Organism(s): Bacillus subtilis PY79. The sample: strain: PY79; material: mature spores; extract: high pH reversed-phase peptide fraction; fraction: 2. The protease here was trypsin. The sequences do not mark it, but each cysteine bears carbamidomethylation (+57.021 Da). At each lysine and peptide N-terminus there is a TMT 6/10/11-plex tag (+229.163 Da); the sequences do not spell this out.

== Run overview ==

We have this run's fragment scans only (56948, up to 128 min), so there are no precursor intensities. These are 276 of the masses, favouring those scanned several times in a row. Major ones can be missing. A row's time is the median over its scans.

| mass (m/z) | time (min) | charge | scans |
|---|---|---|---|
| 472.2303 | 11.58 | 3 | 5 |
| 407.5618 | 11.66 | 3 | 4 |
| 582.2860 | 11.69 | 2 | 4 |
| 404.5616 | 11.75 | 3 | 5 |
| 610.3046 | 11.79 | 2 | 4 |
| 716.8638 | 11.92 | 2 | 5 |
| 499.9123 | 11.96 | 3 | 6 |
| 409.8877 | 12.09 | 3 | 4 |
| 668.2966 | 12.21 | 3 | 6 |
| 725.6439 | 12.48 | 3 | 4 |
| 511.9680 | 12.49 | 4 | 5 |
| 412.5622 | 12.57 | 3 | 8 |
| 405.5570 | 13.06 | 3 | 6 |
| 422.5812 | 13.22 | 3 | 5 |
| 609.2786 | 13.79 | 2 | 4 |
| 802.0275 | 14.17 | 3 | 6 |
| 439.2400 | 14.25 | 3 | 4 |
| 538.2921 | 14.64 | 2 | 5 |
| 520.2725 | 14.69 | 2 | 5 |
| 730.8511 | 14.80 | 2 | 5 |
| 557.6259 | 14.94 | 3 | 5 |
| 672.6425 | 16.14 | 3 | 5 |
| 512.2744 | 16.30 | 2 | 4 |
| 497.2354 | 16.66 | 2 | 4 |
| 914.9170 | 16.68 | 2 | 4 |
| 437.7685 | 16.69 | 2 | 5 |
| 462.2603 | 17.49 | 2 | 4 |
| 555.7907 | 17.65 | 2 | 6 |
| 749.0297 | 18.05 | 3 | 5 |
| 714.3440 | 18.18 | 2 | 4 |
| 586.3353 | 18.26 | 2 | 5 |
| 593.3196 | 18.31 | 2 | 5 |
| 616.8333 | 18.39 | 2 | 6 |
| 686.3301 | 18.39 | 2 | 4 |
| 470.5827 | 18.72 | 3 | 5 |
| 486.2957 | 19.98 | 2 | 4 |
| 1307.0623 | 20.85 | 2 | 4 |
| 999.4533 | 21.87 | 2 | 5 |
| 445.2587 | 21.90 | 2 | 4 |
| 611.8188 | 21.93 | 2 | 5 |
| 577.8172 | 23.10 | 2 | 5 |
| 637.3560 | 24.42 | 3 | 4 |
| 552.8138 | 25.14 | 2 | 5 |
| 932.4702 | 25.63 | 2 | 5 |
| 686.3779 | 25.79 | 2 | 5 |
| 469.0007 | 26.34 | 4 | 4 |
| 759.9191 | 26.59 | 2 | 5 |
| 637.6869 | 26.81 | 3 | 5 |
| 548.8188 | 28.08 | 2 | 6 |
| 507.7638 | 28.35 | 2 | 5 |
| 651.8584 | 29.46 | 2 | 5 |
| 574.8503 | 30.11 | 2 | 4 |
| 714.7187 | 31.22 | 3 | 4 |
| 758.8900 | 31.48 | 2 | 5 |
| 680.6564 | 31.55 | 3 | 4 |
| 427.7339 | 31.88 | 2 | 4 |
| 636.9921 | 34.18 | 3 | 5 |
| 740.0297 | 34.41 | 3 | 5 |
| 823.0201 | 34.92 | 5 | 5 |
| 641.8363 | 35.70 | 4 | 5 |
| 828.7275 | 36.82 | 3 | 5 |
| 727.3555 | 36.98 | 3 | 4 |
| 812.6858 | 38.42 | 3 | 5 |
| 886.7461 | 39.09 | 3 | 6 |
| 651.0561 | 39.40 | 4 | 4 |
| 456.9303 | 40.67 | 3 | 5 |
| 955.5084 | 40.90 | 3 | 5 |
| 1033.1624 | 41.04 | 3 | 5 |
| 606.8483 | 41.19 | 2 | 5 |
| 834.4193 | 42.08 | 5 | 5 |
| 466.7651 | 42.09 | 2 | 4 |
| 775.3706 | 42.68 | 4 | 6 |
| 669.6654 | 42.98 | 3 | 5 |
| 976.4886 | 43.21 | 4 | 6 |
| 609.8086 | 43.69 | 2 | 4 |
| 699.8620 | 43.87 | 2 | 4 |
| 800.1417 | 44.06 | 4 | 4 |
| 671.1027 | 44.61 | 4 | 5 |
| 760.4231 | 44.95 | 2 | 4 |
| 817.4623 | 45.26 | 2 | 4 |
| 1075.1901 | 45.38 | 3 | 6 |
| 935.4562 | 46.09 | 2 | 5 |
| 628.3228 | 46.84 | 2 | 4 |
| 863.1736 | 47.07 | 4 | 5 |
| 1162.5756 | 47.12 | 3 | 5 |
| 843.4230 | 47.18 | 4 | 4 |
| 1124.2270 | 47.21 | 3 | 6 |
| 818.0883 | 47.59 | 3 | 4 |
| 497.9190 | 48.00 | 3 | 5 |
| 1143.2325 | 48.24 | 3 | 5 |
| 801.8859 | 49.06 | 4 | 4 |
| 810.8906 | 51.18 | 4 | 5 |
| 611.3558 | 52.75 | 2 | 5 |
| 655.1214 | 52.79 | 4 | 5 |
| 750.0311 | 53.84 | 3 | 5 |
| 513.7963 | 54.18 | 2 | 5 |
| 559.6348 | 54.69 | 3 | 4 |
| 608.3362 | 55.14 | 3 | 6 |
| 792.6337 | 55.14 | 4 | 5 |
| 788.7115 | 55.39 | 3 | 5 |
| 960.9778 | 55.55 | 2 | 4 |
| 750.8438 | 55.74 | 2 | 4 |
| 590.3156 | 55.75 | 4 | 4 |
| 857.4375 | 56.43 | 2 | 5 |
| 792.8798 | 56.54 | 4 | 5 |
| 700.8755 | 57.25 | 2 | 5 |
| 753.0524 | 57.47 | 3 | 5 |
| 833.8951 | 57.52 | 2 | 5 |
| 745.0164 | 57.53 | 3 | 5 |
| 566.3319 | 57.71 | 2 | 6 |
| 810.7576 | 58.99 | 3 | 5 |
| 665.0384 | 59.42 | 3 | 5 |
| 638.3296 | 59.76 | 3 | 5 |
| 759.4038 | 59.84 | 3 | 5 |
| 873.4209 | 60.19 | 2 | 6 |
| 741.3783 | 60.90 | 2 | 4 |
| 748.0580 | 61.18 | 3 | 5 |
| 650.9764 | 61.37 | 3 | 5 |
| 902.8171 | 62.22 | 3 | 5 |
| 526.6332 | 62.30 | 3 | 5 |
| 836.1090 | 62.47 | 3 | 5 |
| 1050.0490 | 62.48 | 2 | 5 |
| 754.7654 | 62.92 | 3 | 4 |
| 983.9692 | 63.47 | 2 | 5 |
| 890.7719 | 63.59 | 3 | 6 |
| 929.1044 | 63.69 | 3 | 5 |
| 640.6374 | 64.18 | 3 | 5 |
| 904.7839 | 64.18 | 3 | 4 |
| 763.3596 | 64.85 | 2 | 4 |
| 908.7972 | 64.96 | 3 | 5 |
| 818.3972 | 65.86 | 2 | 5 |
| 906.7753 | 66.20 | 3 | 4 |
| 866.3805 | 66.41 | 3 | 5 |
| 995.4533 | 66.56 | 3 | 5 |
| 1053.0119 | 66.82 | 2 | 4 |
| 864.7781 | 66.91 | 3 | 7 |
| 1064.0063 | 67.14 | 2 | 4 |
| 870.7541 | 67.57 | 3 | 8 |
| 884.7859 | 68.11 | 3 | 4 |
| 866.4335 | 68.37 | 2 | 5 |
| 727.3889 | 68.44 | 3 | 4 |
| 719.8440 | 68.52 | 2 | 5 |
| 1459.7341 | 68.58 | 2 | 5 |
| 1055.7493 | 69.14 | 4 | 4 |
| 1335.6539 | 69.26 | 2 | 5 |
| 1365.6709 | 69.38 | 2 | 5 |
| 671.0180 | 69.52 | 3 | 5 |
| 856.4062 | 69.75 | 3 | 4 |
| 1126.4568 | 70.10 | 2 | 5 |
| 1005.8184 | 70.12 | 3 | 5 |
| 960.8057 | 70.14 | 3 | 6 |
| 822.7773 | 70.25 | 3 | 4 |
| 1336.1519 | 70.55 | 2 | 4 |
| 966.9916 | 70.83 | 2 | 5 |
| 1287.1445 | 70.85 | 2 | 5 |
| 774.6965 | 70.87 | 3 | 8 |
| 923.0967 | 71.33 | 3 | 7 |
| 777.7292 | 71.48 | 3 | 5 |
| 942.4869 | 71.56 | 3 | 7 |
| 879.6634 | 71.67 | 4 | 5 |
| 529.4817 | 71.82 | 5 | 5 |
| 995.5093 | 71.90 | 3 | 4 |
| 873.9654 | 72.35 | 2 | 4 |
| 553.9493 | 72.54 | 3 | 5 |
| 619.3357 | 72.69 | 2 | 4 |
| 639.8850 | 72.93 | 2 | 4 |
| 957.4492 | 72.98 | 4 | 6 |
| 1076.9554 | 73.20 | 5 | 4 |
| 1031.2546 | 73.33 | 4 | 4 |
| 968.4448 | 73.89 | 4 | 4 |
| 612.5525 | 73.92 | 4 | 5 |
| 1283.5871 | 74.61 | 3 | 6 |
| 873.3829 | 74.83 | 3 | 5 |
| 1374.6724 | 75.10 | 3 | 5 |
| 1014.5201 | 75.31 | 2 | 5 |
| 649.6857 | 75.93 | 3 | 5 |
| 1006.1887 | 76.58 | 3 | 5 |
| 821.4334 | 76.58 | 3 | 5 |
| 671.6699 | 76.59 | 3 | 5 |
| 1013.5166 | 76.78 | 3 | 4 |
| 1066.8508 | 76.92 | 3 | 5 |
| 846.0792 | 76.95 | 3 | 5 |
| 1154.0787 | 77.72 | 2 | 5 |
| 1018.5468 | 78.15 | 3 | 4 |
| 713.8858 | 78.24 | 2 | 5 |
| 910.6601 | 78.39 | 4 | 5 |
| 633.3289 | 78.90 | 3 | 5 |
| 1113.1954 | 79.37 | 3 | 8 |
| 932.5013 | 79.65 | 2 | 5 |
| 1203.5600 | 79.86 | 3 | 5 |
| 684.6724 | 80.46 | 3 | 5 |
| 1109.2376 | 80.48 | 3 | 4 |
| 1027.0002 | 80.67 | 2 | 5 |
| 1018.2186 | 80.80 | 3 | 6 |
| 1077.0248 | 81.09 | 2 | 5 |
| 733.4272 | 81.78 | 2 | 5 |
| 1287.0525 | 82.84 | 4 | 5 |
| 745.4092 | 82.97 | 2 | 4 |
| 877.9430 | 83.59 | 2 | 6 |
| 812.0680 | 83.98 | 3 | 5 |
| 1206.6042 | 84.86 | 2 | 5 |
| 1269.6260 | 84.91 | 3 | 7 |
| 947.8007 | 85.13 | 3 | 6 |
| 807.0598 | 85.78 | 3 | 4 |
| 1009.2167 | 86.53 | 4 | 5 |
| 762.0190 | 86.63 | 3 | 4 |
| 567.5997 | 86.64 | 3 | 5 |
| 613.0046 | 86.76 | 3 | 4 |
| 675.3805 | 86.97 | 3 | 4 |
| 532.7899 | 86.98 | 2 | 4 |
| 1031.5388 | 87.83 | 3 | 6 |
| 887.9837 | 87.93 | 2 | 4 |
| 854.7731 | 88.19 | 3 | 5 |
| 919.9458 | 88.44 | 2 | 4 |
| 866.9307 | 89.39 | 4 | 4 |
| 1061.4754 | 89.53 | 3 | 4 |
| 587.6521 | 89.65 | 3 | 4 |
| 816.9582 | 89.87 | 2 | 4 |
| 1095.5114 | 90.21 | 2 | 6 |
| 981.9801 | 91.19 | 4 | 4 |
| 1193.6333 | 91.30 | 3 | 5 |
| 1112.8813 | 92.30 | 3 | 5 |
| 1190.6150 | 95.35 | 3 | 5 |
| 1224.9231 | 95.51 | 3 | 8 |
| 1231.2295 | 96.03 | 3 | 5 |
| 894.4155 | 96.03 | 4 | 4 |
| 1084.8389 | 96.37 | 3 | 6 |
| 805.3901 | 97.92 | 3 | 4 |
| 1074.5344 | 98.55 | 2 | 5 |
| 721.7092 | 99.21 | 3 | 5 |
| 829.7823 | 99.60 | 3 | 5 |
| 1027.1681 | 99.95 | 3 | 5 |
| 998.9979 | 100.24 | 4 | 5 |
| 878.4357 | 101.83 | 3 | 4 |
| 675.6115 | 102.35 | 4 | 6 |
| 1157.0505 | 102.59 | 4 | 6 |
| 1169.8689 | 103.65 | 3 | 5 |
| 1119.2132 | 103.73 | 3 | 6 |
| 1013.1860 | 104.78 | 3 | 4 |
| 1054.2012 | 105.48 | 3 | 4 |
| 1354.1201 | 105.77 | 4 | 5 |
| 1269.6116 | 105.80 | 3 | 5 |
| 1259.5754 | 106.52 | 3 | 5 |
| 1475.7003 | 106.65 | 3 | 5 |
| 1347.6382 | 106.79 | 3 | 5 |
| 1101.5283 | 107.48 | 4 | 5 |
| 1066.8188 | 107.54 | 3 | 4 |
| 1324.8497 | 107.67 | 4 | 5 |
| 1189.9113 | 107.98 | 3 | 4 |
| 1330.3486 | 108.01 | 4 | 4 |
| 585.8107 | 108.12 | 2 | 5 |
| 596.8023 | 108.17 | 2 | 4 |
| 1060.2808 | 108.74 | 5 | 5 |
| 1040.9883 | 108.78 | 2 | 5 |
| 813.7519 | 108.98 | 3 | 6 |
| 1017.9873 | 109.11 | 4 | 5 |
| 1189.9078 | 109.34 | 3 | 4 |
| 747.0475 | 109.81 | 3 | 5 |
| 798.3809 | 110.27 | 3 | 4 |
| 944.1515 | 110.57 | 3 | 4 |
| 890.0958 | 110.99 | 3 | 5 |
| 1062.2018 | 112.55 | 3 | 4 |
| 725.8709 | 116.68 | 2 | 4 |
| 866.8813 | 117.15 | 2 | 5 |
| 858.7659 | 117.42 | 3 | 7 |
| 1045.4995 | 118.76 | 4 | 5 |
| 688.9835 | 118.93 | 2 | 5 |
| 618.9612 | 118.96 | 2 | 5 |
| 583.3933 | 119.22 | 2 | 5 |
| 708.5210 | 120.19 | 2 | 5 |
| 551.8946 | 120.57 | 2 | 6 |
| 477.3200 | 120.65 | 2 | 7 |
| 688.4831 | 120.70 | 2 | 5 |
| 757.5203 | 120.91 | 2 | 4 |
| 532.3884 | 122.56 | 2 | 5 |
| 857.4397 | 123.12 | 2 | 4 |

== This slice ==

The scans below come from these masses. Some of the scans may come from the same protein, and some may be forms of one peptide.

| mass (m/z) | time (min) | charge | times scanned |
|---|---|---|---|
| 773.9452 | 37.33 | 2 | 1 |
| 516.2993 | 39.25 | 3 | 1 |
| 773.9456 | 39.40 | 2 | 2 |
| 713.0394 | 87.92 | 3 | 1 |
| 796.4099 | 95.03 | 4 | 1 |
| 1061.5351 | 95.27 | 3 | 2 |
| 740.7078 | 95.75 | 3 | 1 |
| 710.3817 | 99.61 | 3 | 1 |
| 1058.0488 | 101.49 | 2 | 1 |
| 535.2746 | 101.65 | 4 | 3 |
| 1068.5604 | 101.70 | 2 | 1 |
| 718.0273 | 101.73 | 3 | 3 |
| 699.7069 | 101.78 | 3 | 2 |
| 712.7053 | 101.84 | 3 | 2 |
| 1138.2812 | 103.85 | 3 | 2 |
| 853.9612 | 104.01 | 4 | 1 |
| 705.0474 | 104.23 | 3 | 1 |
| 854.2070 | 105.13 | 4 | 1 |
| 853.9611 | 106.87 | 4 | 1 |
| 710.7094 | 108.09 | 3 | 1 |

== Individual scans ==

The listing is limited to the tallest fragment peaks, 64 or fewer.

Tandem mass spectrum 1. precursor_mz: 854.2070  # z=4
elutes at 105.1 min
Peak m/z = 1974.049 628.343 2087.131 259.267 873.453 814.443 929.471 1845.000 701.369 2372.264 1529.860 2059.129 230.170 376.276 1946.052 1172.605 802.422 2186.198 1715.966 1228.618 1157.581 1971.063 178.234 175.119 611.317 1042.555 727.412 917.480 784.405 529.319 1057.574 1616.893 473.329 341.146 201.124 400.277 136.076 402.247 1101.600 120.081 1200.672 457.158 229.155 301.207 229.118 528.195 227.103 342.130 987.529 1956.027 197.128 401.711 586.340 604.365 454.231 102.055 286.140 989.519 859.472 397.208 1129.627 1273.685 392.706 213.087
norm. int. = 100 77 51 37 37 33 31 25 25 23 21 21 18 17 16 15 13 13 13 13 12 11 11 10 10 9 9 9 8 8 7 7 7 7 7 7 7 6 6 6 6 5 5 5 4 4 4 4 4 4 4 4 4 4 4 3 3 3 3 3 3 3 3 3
Potential peptides:
* AVEGN[Deamidated]TALAN[Deamidated]KSVEELVADLDSVPENIR | 99%
Peak labels: 102.055: Imm-E | 175.119: y1 | 197.128: int. VP | 201.124: int. VE-CO | 227.103: int. PE | 229.118: int. VE | 230.170: whole tag | 286.140: int. VEG | 301.207: b1 | 341.146: int. PEN | 400.277: b2 | 402.247: y3 | 454.231: int. PENI | 529.319: b3 | 586.340: b4 | 611.317: y5-NH3 | 628.343: y5 | 701.369: b5 | 727.412: y6 | 784.405: b6-H2O | 802.422: b6 | 814.443: y7 | 873.453: b7 | 929.471: y8 | 987.529: b15 2+ | 1042.555: y9 | 1057.574: b9 | 1157.581: y10 | 1172.605: b10 | 1228.618: y11 | 1529.860: b11 | 1616.893: b12 | 1715.966: b13 | 1845.000: b14 | 1946.052: a15 | 1956.027: b15-H2O | 1974.049: b15 | 2059.129: a16 | 2087.131: b16 | 2186.198: b17 | 2372.264: b19

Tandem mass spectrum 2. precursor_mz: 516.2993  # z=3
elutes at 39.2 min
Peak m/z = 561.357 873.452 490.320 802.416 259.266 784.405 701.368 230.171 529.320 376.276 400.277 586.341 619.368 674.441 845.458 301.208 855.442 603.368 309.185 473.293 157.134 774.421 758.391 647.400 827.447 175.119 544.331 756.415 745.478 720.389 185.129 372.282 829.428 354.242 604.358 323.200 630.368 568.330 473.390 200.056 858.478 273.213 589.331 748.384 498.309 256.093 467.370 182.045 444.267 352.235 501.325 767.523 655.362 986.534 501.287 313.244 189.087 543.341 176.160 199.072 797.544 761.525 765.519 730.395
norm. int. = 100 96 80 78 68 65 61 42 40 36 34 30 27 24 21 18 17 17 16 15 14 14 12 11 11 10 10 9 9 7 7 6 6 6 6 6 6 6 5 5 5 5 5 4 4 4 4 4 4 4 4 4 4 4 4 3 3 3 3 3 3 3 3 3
Relative to scan 1, the neutral mass is about 1866.92 Da lighter. Recurring here: scan 1's b1, b2, b3, b4, b5, b6 and b7.
Potential peptides:
* AVEGN[Deamidated]TALANK | 99%
Peak labels: 157.134: int. AL-CO | 185.129: int. AL | 230.171: whole tag | 273.213: a1 | 301.208: b1 | 372.282: a2 | 376.276: y1 | 400.277: b2 | 473.293: y2-NH3 | 490.320: y2 | 501.325: a3 | 529.320: b3 | 544.331: y3-NH3 | 561.357: y3 | 568.330: b4-H2O | 586.341: b4 | 674.441: y4 | 701.368: b5 | 745.478: y5 | 774.421: a6 | 784.405: b6-H2O | 802.416: b6 | 845.458: a7 | 855.442: b7-H2O | 873.452: b7 | 986.534: b8

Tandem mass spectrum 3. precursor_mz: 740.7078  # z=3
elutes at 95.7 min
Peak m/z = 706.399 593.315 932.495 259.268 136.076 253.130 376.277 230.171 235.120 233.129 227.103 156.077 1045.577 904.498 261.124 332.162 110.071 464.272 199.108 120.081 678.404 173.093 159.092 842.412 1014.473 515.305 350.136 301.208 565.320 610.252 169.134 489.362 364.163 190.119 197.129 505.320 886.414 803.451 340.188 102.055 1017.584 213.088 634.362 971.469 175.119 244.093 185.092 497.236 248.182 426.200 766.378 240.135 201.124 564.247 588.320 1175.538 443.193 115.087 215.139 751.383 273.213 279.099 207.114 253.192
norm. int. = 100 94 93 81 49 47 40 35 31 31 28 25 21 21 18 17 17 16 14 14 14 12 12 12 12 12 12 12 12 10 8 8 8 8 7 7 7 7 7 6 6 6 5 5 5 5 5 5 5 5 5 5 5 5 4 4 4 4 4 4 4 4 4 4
Potential peptides:
* AYELPELPYAYDALEPH | 99%
Peak labels: 102.055: Imm-E | 110.071: Imm-H | 136.076: Imm-Y | 156.077: y1 | 199.108: int. PE-CO | 227.103: int. PE | 230.171: whole tag | 233.129: int. PY-CO | 235.120: y2-H2O | 253.130: y2 | 261.124: int. PY | 273.213: a1 | 279.099: int. YD | 301.208: b1 | 332.162: y6-H2O 2+ | 340.188: int. ELP | 350.136: int. AYD | 364.163: y3-H2O | 464.272: b2 | 565.320: a3 | 593.315: b3 | 610.252: int. PYAYD | 678.404: a4 | 706.399: b4 | 803.451: b5 | 904.498: a6 | 932.495: b6 | 1017.584: a7 | 1045.577: b7 | 1175.538: y10

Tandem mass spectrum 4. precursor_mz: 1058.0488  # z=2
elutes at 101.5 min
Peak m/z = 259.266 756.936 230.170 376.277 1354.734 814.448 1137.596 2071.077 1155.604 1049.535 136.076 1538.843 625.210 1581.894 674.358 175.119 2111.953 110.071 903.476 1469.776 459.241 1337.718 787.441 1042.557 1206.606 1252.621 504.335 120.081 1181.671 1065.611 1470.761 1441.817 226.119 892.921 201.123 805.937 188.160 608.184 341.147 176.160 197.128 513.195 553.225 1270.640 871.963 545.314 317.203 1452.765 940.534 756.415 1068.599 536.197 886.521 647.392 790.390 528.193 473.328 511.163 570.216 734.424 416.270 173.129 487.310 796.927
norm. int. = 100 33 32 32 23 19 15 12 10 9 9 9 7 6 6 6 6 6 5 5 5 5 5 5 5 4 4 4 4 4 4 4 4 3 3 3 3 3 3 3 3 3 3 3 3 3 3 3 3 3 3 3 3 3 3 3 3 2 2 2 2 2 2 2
Potential peptides:
* SVEELVADLN[Deamidated]SVPENIR via the M+1 peak | 55%
* none of these | 45%
Peak labels: 175.119: y1 | 230.170: whole tag | 317.203: b1 | 416.270: b2 | 545.314: b3 | 674.358: b4 | 787.441: b5 | 814.448: y7 | 1042.557: y9

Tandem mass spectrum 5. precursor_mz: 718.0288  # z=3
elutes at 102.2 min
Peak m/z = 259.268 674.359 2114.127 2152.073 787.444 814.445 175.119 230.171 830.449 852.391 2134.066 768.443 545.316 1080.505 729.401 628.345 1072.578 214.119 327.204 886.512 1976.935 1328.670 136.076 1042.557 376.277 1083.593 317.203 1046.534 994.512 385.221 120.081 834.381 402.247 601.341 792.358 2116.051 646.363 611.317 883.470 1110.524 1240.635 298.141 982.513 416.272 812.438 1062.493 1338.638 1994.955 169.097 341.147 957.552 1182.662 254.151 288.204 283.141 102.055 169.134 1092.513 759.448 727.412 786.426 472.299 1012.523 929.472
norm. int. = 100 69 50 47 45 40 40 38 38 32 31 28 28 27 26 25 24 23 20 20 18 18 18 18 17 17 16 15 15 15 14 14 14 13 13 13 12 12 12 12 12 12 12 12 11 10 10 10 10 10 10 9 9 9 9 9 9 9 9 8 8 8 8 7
Relative to scan 1, the neutral mass is about 1261.73 Da lighter. Shared peaks include scan 1's y1, y3, y5, y6 and y7.
Potential peptides:
* SVEELVADLDSVPENIR plus a potassium ion in place of a proton (+37.956 Da), site not determined | 90%
Peak labels: 102.055: Imm-E | 175.119: y1 | 230.171: whole tag | 288.204: y2 | 317.203: b1 | 341.147: int. PEN | 385.221: y3-NH3 | 402.247: y3 | 416.272: b2 | 545.316: b3 | 611.317: y5-NH3 | 628.345: y5 | 646.363: a4 | 674.359: b4 | 727.412: y6 | 759.448: a5 | 787.444: b5 | 814.445: y7 | 886.512: b6 | 957.552: b7 | 1062.493: y9-H2O | 1072.578: b8 | 1080.505: y9 | 1338.638: b10 | 2152.073: p

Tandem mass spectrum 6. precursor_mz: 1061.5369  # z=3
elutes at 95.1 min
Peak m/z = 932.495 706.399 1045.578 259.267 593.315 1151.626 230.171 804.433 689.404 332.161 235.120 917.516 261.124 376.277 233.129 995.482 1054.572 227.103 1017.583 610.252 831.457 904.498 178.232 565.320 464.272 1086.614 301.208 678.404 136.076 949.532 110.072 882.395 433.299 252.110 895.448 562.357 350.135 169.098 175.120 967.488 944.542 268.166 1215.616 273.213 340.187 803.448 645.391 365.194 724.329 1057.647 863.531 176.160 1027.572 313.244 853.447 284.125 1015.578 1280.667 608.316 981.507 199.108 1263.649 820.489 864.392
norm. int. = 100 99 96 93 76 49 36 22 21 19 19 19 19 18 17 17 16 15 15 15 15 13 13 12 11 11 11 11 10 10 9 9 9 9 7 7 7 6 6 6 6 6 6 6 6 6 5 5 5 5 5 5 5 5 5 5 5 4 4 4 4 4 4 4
Compared with scan 3, this peptide measures about 962.49 Da heavier. Shared peaks include that scan's b1, b2, b3, b4, b5, b6 and b7. Moved by the same mass: scan 3's y2 to 1215.616 (y8 here).
Potential peptides:
* AYELPELPYAYDALEPHIDKETM[Oxidation] | 80%
* AYELPELPYAYDALEP[Oxidation]HIDKETM | 10%
Peak labels (top candidate): 110.072: Imm-H | 136.076: Imm-Y | 199.108: int. PE-CO | 227.103: int. PE | 230.171: whole tag | 233.129: int. PY-CO | 235.120: int. PH | 261.124: int. PY | 273.213: a1 | 301.208: b1 | 332.161: int. PYA | 340.187: int. ELP | 350.135: int. AYD | 464.272: b2 | 565.320: a3 | 593.315: b3 | 608.316: y8 2+ | 610.252: int. PYAYD | 678.404: a4 | 689.404: y4-CH4SO | 706.399: b4 | 803.448: b5 | 804.433: y5-CH4SO | 820.489: int. PHIDK | 904.498: a6 | 917.516: y6-CH4SO | 932.495: b6 | 949.532: int. PHIDKE | 981.507: y6 | 1017.583: a7 | 1027.572: b7-H2O | 1045.578: b7 | 1054.572: y7-CH4SO | 1151.626: y8-CH4SO | 1215.616: y8 | 1280.667: y9-CH4SO

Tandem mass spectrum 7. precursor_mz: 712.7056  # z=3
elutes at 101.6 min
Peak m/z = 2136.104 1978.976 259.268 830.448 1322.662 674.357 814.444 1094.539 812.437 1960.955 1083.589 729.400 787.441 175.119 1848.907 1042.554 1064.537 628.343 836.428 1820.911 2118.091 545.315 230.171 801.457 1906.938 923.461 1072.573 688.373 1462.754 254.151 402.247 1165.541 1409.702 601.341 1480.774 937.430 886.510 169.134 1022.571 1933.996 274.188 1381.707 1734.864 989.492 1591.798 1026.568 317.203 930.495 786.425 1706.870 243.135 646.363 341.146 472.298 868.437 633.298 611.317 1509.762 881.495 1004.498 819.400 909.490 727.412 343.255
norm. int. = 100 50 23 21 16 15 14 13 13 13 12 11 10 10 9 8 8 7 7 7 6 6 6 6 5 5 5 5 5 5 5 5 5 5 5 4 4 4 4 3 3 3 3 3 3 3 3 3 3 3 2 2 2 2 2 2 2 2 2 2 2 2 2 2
Against scan 5, the neutral mass is about 15.97 Da lighter. Recurring here: scan 5's b4, b5, b6, y1, y3, y5, y6 and y7. Moved by the same mass: scan 5's b10 to 1322.662.
Potential peptides:
* SVEELVADLDSVPENIR plus a sodium ion in place of a proton (+21.982 Da), site not determined | 90%
Peak labels: 175.119: y1 | 230.171: whole tag | 317.203: b1 | 341.146: int. PEN | 402.247: y3 | 545.315: b3 | 611.317: y5-NH3 | 628.343: y5 | 646.363: a4 | 674.357: b4 | 727.412: y6 | 787.441: b5 | 814.444: y7 | 886.510: b6 | 1042.554: y9 | 1322.662: b10 | 1381.707: a11 | 1409.702: b11 | 1462.754: y13 | 1591.798: y14 | 1706.870: a14 | 1734.864: b14 | 1820.911: a15 | 1848.907: b15 | 2136.104: p

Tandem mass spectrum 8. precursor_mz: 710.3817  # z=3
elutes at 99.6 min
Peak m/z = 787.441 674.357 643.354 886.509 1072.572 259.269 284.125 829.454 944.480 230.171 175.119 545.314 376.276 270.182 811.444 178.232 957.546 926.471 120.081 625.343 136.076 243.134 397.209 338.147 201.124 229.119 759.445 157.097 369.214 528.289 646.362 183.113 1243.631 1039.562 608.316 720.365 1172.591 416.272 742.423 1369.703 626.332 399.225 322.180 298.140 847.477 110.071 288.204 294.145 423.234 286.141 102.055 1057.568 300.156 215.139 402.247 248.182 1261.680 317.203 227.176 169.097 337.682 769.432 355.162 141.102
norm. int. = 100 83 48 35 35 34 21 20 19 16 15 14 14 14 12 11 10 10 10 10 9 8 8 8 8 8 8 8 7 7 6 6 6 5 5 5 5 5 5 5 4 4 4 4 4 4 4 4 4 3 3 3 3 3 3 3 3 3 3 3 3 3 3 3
Potential peptides:
* SVEELVADLNSVP[Oxidation]ENIR | 70%
* none of these | 30%
Peak labels: 102.055: Imm-E | 175.119: y1 | 201.124: int. VE-CO | 215.139: int. EL-CO | 229.119: int. VE | 230.171: whole tag | 243.134: int. EL | 286.141: int. VAD | 288.204: y2 | 300.156: int. ADL | 317.203: b1 | 399.225: int. LVAD | 402.247: y3 | 416.272: b2 | 545.314: b3 | 626.332: y5-H2O | 646.362: a4 | 674.357: b4 | 759.445: a5 | 769.432: b5-H2O | 787.441: b5 | 886.509: b6 | 926.471: y8-H2O | 944.480: y8 | 957.546: b7 | 1039.562: y9-H2O | 1057.568: y9 | 1072.572: b8 | 1172.591: y10 | 1243.631: y11 | 1369.703: b11-NH3

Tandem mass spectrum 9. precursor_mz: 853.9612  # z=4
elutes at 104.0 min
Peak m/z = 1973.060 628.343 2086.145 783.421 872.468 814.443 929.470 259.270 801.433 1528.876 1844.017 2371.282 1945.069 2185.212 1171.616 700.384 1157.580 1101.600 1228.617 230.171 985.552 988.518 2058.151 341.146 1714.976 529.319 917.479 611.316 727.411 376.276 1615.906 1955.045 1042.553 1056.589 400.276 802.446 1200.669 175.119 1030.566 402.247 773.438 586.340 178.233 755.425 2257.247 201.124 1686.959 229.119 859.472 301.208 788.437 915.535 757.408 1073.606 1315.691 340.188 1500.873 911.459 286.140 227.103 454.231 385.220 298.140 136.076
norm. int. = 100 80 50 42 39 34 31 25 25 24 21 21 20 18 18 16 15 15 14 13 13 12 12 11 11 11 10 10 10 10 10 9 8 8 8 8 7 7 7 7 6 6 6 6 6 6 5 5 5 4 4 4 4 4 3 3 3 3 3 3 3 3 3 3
Compared with scan 2, this peptide measures about 1865.94 Da heavier. Recurring here: scan 2's b1, b2, b3 and b4.
Potential peptides:
* AVEGNTALAN[Deamidated]KSVEELVADLN[Deamidated]SVPENIR | 99%
Peak labels: 175.119: y1 | 201.124: int. VE-CO | 227.103: int. PE | 229.119: int. VE | 230.171: whole tag | 286.140: int. VEG | 301.208: b1 | 341.146: int. PEN | 385.220: y3-NH3 | 400.276: b2 | 402.247: y3 | 454.231: int. PENI | 529.319: b3 | 586.340: b4 | 611.316: y5-NH3 | 628.343: y5 | 700.384: b5 | 727.411: y6 | 773.438: a6 | 783.421: b6-H2O | 801.433: b6 | 814.443: y7 | 872.468: b7 | 911.459: y8-H2O | 929.470: y8 | 985.552: b8 | 1042.553: y9 | 1056.589: b9 | 1157.580: y10 | 1171.616: b10 | 1228.617: y11 | 1500.873: a11 | 1528.876: b11 | 1615.906: b12 | 1714.976: b13 | 1844.017: b14 | 1945.069: a15 | 1955.045: b15-H2O | 1973.060: b15 | 2058.151: a16 | 2086.145: b16 | 2185.212: b17 | 2371.282: b19

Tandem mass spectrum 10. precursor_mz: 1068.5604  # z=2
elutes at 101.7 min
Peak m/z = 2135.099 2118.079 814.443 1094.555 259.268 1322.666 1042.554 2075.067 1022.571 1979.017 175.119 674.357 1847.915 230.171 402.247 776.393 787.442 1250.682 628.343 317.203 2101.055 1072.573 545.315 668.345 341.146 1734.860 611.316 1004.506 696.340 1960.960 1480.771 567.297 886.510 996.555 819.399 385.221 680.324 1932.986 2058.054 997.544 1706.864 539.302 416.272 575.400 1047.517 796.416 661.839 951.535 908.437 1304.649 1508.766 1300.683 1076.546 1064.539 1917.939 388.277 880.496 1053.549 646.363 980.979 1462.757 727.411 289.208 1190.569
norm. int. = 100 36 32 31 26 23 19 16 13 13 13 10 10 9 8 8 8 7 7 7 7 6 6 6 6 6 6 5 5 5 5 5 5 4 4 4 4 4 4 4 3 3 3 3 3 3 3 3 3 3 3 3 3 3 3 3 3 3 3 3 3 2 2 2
Potential peptides: no peptide assigned

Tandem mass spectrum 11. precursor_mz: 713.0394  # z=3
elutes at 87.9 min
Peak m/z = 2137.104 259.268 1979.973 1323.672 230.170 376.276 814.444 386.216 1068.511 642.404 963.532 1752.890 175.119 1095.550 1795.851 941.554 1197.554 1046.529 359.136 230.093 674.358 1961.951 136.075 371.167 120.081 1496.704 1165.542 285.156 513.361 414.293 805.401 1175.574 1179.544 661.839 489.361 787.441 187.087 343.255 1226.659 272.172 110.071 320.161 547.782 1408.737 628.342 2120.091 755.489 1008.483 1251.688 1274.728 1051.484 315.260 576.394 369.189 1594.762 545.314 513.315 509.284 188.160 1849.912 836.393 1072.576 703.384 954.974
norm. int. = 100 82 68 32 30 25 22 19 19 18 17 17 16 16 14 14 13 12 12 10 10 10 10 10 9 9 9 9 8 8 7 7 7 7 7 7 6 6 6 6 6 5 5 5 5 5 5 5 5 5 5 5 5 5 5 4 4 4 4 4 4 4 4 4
Potential peptides:
* SVEELVADLNSVPENIR with an aluminium ion in place of three protons (+23.958 Da); the site is not settled | 40%
* none of these | 60%
Peak labels: 175.119: y1 | 230.170: whole tag | 545.314: b3 | 628.342: y5 | 674.358: b4 | 787.441: b5 | 814.444: y7 | 1323.672: b10 | 1849.912: b15 | 2137.104: p

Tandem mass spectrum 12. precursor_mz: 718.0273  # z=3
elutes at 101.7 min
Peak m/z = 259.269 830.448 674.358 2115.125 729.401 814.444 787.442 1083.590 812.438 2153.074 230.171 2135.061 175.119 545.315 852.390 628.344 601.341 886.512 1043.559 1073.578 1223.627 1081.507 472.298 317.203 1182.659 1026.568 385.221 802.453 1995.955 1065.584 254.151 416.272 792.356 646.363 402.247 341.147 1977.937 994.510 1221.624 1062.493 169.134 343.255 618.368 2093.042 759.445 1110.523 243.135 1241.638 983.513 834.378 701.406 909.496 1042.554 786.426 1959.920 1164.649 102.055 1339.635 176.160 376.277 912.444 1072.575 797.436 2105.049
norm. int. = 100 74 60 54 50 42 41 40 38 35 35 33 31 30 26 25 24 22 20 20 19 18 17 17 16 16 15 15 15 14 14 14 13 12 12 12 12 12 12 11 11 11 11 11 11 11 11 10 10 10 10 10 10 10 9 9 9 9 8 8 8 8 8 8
Same precursor as scan 5. A modification may sit on another residue here, which would move the fragments between the two sites. Shared peaks include scan 5's b3, b4, b5, b6, y1, y3, y5 and y7.
Potential peptides:
* SVEELVADLDSVPENIR + a calcium ion in place of two protons (+37.947 Da) (site open) | 90%
Peak labels: 102.055: Imm-E | 175.119: y1 | 230.171: whole tag | 317.203: b1 | 341.147: int. PEN | 385.221: y3-NH3 | 402.247: y3 | 416.272: b2 | 545.315: b3 | 628.344: y5 | 646.363: a4 | 674.358: b4 | 759.445: a5 | 787.442: b5 | 814.444: y7 | 886.512: b6 | 912.444: y8-NH3 | 1042.554: y9 | 1110.523: b8

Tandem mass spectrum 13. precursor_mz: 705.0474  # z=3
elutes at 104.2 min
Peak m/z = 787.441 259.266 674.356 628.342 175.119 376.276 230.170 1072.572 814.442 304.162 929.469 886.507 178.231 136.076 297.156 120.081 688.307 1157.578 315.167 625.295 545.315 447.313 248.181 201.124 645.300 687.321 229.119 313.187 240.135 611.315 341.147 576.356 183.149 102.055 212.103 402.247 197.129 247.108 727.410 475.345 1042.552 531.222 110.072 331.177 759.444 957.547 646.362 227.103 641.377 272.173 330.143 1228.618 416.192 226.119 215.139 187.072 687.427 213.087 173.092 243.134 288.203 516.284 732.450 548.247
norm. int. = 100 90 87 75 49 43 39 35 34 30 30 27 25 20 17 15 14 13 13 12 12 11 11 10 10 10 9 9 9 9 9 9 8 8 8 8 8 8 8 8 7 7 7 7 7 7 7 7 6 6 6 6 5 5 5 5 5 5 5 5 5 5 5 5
Compared with scan 9, the neutral mass is about 1299.70 Da lighter. Recurring here: scan 9's y1, y3, y5, y6 and y7.
Potential peptides:
* SVEELVADLNSVPENIR | 99%
Peak labels: 102.055: Imm-E | 175.119: y1 | 187.072: int. AD | 197.129: int. VP | 201.124: int. VE-CO | 215.139: int. EL-CO | 227.103: int. PE | 229.119: int. VE | 230.170: whole tag | 243.134: int. EL | 288.203: y2 | 297.156: int. LNS-H2O | 315.167: int. LNS | 341.147: int. PEN | 402.247: y3 | 545.315: b3 | 611.315: y5-NH3 | 628.342: y5 | 646.362: a4 | 674.356: b4 | 727.410: y6 | 759.444: a5 | 787.441: b5 | 814.442: y7 | 886.507: b6 | 957.547: b7 | 1072.572: b8

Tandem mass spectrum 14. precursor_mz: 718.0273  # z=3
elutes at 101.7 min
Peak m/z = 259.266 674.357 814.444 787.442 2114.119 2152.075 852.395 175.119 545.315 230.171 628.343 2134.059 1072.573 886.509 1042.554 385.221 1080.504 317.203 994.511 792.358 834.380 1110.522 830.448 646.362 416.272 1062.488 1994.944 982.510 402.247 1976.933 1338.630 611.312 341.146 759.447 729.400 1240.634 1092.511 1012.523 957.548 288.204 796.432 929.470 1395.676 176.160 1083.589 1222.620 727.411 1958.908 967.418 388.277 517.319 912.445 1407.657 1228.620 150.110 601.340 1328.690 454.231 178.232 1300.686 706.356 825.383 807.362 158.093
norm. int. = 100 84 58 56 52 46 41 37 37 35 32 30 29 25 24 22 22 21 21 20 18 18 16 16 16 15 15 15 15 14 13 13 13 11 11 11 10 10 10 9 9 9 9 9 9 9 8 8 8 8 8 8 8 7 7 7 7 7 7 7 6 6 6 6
Potential peptides: unknown

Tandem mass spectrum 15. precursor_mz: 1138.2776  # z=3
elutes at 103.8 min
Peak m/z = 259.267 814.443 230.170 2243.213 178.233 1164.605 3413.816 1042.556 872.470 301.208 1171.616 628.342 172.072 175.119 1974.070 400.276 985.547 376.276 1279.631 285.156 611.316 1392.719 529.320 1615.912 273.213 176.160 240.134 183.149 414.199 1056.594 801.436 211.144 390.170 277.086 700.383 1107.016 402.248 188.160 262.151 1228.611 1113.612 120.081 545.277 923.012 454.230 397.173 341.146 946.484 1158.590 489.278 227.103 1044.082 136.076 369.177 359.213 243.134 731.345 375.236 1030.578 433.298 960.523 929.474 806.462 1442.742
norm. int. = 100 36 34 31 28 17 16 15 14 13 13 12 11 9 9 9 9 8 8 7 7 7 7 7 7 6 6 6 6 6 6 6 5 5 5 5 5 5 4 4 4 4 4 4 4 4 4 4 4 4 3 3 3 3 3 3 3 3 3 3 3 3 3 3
Same neutral mass as scan 9, in a different charge state and at about the same time. Shared peaks include that scan's b12, y1, y3, y5, y7, y8, y9 and y11.
Potential peptides:
* AVEGNTALAN[Deamidated]KSVEELVADLN[Deamidated]SVPENIR | 99%
Peak labels: 175.119: y1 | 230.170: whole tag | 273.213: a1 | 301.208: b1 | 341.146: int. PEN | 400.276: b2 | 402.248: y3 | 454.230: int. PENI | 529.320: b3 | 611.316: y5-NH3 | 628.342: y5 | 700.383: b5 | 801.436: b6 | 814.443: y7 | 872.470: b7 | 929.474: y8 | 985.547: b8 | 1042.556: y9 | 1056.594: b9 | 1171.616: b10 | 1228.611: y11 | 1615.912: b12

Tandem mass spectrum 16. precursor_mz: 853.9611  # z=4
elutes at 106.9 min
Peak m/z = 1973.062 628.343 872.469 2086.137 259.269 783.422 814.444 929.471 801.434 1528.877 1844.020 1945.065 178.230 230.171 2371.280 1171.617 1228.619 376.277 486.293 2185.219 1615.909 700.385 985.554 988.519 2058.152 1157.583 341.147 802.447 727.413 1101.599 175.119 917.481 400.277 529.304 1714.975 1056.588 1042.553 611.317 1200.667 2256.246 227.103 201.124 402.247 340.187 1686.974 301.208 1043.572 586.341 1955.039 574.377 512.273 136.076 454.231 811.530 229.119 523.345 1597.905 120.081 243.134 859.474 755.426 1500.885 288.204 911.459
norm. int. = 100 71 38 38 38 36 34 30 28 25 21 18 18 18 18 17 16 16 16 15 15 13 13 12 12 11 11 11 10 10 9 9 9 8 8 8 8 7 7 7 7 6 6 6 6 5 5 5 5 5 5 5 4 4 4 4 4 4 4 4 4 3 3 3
Same precursor as scan 9, but 3 min later. The peaks in common include scan 9's y3, y5, y6, y7, y8, y9, y10 and y11.
Potential peptides:
* AVEGNTALAN[Deamidated]KSVEELVADLN[Deamidated]SVPENIR | 99%
Peak labels: 175.119: y1 | 201.124: int. VE-CO | 227.103: int. PE | 229.119: int. VE | 230.171: whole tag | 243.134: int. EL | 288.204: y2 | 301.208: b1 | 341.147: int. PEN | 400.277: b2 | 402.247: y3 | 454.231: int. PENI | 586.341: b4 | 611.317: y5-NH3 | 628.343: y5 | 700.385: b5 | 727.413: y6 | 783.422: b6-H2O | 801.434: b6 | 814.444: y7 | 872.469: b7 | 911.459: y8-H2O | 929.471: y8 | 985.554: b8 | 1042.553: y9 | 1043.572: b16 2+ | 1056.588: b9 | 1157.583: y10 | 1171.617: b10 | 1228.619: y11 | 1500.885: a11 | 1528.877: b11 | 1597.905: b12-H2O | 1615.909: b12 | 1686.974: a13 | 1714.975: b13 | 1844.020: b14 | 1945.065: a15 | 1955.039: b15-H2O | 1973.062: b15 | 2058.152: a16 | 2086.137: b16 | 2185.219: b17 | 2256.246: b18 | 2371.280: b19

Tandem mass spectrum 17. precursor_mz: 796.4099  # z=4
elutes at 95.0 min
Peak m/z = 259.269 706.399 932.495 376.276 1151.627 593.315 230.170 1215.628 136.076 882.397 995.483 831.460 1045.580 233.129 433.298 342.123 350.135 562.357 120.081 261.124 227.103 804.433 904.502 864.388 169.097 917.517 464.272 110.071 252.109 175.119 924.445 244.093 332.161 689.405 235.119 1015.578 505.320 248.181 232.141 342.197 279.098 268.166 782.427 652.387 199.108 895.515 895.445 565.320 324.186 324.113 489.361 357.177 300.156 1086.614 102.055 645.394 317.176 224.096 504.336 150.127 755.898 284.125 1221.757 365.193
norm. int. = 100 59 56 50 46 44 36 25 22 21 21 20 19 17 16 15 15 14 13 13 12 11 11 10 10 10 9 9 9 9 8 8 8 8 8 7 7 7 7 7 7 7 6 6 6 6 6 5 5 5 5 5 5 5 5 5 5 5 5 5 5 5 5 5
Against scan 3, the neutral mass is about 962.51 Da heavier. Shared peaks include that scan's b2, b3, b4, b6 and b7. Moved by the same mass: scan 3's y2 to 1215.628 (y8 here).
Potential peptides:
* AYELPELPYAYDALEPHIDKETM[Oxidation] | 55%
* AYELPELPYAYDALEP[Oxidation]HIDKETM | 10%
* none of these | 35%
Peak labels (top candidate): 102.055: Imm-E | 110.071: Imm-H | 136.076: Imm-Y | 230.170: whole tag | 300.156: int. DAL | 332.161: int. PYA | 350.135: int. AYD | 464.272: b2 | 565.320: a3 | 593.315: b3 | 689.405: y4-CH4SO | 706.399: b4 | 755.898: y11-H2O 2+ | 804.433: y5-CH4SO | 904.502: a6 | 917.517: y6-CH4SO | 932.495: b6 | 1045.580: b7 | 1151.627: y8-CH4SO | 1215.628: y8

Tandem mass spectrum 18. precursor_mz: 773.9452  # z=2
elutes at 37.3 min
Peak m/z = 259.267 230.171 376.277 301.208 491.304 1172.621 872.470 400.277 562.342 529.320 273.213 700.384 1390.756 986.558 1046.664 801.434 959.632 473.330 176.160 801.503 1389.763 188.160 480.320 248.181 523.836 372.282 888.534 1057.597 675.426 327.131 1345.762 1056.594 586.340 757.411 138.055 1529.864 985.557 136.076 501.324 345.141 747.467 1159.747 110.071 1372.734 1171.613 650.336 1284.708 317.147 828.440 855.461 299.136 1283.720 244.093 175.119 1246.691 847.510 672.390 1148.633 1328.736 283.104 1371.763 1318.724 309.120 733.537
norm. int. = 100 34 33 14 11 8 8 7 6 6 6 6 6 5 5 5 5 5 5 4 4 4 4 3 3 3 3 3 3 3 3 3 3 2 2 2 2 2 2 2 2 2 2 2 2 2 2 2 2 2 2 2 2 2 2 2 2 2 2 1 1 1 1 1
The same neutral mass as scan 2, at another charge, but 2 min earlier. A modification may sit on another residue here, which would move the fragments between the two sites. Shared peaks include that scan's b1, b2, b3, b4 and y1.
Potential peptides:
* AVEGNTALAN[Deamidated]K | 99%
Peak labels: 230.171: whole tag | 273.213: a1 | 301.208: b1 | 372.282: a2 | 376.277: y1 | 400.277: b2 | 491.304: y2 | 501.324: a3 | 529.320: b3 | 562.342: y3 | 586.340: b4 | 672.390: a5 | 675.426: y4 | 700.384: b5 | 801.434: b6 | 847.510: y6 | 872.470: b7 | 985.557: b8 | 1056.594: b9 | 1057.597: b9 13C | 1171.613: b10 | 1246.691: y10

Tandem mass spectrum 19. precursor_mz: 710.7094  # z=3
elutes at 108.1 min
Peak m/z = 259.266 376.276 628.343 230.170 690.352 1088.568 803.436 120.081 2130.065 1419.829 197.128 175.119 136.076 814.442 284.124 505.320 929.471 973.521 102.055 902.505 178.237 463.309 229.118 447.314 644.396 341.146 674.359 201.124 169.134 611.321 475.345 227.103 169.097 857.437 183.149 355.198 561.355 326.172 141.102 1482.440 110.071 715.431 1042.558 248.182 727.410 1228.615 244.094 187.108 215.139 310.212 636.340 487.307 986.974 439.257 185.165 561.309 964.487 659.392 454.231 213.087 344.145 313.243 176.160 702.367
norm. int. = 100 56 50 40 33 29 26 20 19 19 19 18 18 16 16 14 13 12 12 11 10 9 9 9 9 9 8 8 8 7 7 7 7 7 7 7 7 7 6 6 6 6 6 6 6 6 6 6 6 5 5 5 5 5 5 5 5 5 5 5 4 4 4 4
Potential peptides:
* SVEELVSDLDSVPENIR | 99%
Peak labels: 102.055: Imm-E | 175.119: y1 | 230.170: whole tag | 326.172: int. VPE | 341.146: int. PEN | 344.145: int. DLD | 454.231: int. PENI | 611.321: y5-NH3 | 628.343: y5 | 674.359: b4 | 727.410: y6 | 814.442: y7 | 929.471: y8 | 1042.558: y9 | 1088.568: b8

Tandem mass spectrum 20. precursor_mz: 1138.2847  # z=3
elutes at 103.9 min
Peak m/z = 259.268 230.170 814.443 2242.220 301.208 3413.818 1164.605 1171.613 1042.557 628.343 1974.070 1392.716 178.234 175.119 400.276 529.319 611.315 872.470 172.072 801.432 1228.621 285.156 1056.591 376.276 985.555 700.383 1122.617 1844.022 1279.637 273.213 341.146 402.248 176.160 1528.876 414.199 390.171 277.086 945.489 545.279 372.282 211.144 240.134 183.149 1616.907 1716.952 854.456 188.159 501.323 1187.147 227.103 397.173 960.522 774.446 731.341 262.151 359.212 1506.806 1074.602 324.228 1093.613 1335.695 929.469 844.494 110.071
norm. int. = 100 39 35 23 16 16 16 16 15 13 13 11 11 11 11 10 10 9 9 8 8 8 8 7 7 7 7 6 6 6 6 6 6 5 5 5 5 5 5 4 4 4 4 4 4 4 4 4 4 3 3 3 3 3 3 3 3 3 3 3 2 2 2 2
The same neutral mass as scan 9, in a different charge state and at about the same time. Recurring here: scan 9's b14, y1, y3, y5, y7, y8, y9 and y11.
Potential peptides:
* AVEGNTALAN[Deamidated]KSVEELVADLN[Deamidated]SVPENIR | 98%
Peak labels: 172.072: int. GN | 175.119: y1 | 227.103: int. PE | 230.170: whole tag | 273.213: a1 | 301.208: b1 | 341.146: int. PEN | 372.282: a2 | 400.276: b2 | 402.248: y3 | 501.323: a3 | 529.319: b3 | 611.315: y5-NH3 | 628.343: y5 | 700.383: b5 | 801.432: b6 | 814.443: y7 | 854.456: b7-H2O | 872.470: b7 | 929.469: y8 | 985.555: b8 | 1042.557: y9 | 1056.591: b9 | 1171.613: b10 | 1228.621: y11 | 1528.876: b11 | 1844.022: b14 | 2242.220: y18

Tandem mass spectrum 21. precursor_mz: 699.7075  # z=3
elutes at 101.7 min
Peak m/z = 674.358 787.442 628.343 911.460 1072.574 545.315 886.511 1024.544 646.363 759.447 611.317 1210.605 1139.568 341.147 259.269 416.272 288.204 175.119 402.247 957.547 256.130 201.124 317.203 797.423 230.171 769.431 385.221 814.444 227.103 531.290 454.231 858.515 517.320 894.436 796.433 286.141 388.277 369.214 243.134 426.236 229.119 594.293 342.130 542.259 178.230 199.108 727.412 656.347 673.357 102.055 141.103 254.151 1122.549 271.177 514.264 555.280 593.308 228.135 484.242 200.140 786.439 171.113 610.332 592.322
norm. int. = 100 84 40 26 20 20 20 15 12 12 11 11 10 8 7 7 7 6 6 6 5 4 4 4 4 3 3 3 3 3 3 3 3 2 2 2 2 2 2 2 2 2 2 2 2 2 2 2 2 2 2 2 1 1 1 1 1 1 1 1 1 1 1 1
Potential peptides: no reliable match

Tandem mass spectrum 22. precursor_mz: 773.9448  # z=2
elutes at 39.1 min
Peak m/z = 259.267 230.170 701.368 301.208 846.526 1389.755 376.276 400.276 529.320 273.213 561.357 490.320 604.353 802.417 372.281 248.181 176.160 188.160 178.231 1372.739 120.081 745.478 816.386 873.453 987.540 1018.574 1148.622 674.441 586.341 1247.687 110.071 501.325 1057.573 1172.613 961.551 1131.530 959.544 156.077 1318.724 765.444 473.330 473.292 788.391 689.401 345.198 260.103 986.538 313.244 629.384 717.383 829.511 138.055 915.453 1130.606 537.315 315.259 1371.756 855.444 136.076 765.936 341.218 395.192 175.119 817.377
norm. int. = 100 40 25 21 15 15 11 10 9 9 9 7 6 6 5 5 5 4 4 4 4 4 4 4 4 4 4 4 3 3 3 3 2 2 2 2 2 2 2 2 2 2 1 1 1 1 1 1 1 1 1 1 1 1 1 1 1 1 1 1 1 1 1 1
Same precursor as scan 18, but 2 min later. A modification may sit on another residue here, which would move the fragments between the two sites. The peaks in common include scan 18's b1, b2, b3, b4 and y1.
Potential peptides:
* AVEGN[Deamidated]TALANK | 99%
Peak labels: 230.170: whole tag | 273.213: a1 | 301.208: b1 | 372.281: a2 | 376.276: y1 | 400.276: b2 | 473.292: y2-NH3 | 490.320: y2 | 501.325: a3 | 529.320: b3 | 561.357: y3 | 586.341: b4 | 674.441: y4 | 701.368: b5 | 745.478: y5 | 802.417: b6 | 846.526: y6 | 855.444: b7-H2O | 873.453: b7 | 961.551: y7 | 986.538: b8 | 1018.574: y8 | 1057.573: b9

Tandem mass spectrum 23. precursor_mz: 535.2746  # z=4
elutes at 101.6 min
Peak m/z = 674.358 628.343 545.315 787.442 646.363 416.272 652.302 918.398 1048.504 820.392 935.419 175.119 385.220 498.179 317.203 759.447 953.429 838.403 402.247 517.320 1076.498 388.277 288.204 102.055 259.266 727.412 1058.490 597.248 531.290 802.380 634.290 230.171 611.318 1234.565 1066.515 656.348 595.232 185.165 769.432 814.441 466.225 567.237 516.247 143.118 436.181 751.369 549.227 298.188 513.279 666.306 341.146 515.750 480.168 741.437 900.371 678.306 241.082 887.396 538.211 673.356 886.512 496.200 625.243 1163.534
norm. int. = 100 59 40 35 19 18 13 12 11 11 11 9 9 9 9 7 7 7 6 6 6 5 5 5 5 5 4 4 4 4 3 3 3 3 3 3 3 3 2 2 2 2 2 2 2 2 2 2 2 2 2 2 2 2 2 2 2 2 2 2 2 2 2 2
Relative to scan 7, the neutral mass is about 1.97 Da heavier. Recurring here: that scan's b4, b5, b6, y1, y3, y5, y6 and y7.
Potential peptides:
* SVEELVADLDSVPENIR plus an aluminium ion in place of three protons (+23.958 Da), site not determined | 90%
Peak labels: 102.055: Imm-E | 175.119: y1 | 230.171: whole tag | 288.204: y2 | 317.203: b1 | 341.146: int. PEN | 385.220: y3-NH3 | 388.277: a2 | 402.247: y3 | 416.272: b2 | 513.279: y4-H2O | 517.320: a3 | 531.290: y4 | 545.315: b3 | 611.318: y5-NH3 | 628.343: y5 | 646.363: a4 | 656.348: b4-H2O | 674.358: b4 | 727.412: y6 | 759.447: a5 | 769.432: b5-H2O | 787.442: b5 | 814.441: y7 | 886.512: b6 | 935.419: y8-H2O | 953.429: y8 | 1048.504: y9-H2O | 1066.515: y9 | 1163.534: y10-H2O | 1234.565: y11-H2O

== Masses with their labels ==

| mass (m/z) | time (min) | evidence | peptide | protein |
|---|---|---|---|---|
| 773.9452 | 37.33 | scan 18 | AVEGNTALAN[Deamidated]K | sodA |
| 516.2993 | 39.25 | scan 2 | AVEGN[Deamidated]TALANK | sodA |
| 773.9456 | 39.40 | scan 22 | AVEGN[Deamidated]TALANK | sodA |
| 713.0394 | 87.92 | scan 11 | SVEELVADLNSVPENIR with an aluminium ion in place of three protons (+23.958 Da); the site is not settled (only a guess) | a variant or close relative of sodA, if the peptide is right |
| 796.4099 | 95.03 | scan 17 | AYELPELPYAYDALEPHIDKETM[Oxidation] (uncertain) | sodA, if the peptide is right |
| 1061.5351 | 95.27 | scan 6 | AYELPELPYAYDALEPHIDKETM[Oxidation] (site uncertain) | sodA |
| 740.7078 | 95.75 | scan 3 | AYELPELPYAYDALEPH | sodA |
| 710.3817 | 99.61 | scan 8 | SVEELVADLNSVP[Oxidation]ENIR (uncertain) | a variant or close relative of sodA, if the peptide is right |
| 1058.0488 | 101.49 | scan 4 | SVEELVADLN[Deamidated]SVPENIR via the M+1 peak (uncertain) | a variant or close relative of sodA, if the peptide is right |
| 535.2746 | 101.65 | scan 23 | SVEELVADLDSVPENIR with an aluminium ion in place of three protons (+23.958 Da); the site is not settled | sodA |
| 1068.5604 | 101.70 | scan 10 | unlabelled | - |
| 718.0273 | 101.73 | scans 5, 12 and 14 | SVEELVADLDSVPENIR and a potassium ion in place of a proton (+37.956 Da), position not fixed by the fragments | sodA |
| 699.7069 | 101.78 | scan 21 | unlabelled | - |
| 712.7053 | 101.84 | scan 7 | SVEELVADLDSVPENIR plus a sodium ion in place of a proton (+21.982 Da), site not determined | sodA |
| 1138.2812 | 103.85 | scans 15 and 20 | AVEGNTALAN[Deamidated]KSVEELVADLN[Deamidated]SVPENIR | a variant or close relative of sodA |
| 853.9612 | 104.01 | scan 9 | AVEGNTALAN[Deamidated]KSVEELVADLN[Deamidated]SVPENIR | a variant or close relative of sodA |
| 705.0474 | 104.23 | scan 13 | SVEELVADLNSVPENIR | a variant or close relative of sodA |
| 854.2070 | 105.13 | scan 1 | AVEGN[Deamidated]TALAN[Deamidated]KSVEELVADLDSVPENIR | sodA |
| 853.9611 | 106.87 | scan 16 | AVEGNTALAN[Deamidated]KSVEELVADLN[Deamidated]SVPENIR | a variant or close relative of sodA |
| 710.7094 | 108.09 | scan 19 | SVEELVSDLDSVPENIR | a variant or close relative of sodA |

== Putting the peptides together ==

- Scans 1, 2, 3, 5, 6, 7, 9, 12, 13, 15, 16, 18, 19, 20, 22 and 23: 8 peptides of Superoxide dismutase [Mn] (sodA, P54375) or of its close relatives. Scans 4, 8, 11 and 17 may belong here too.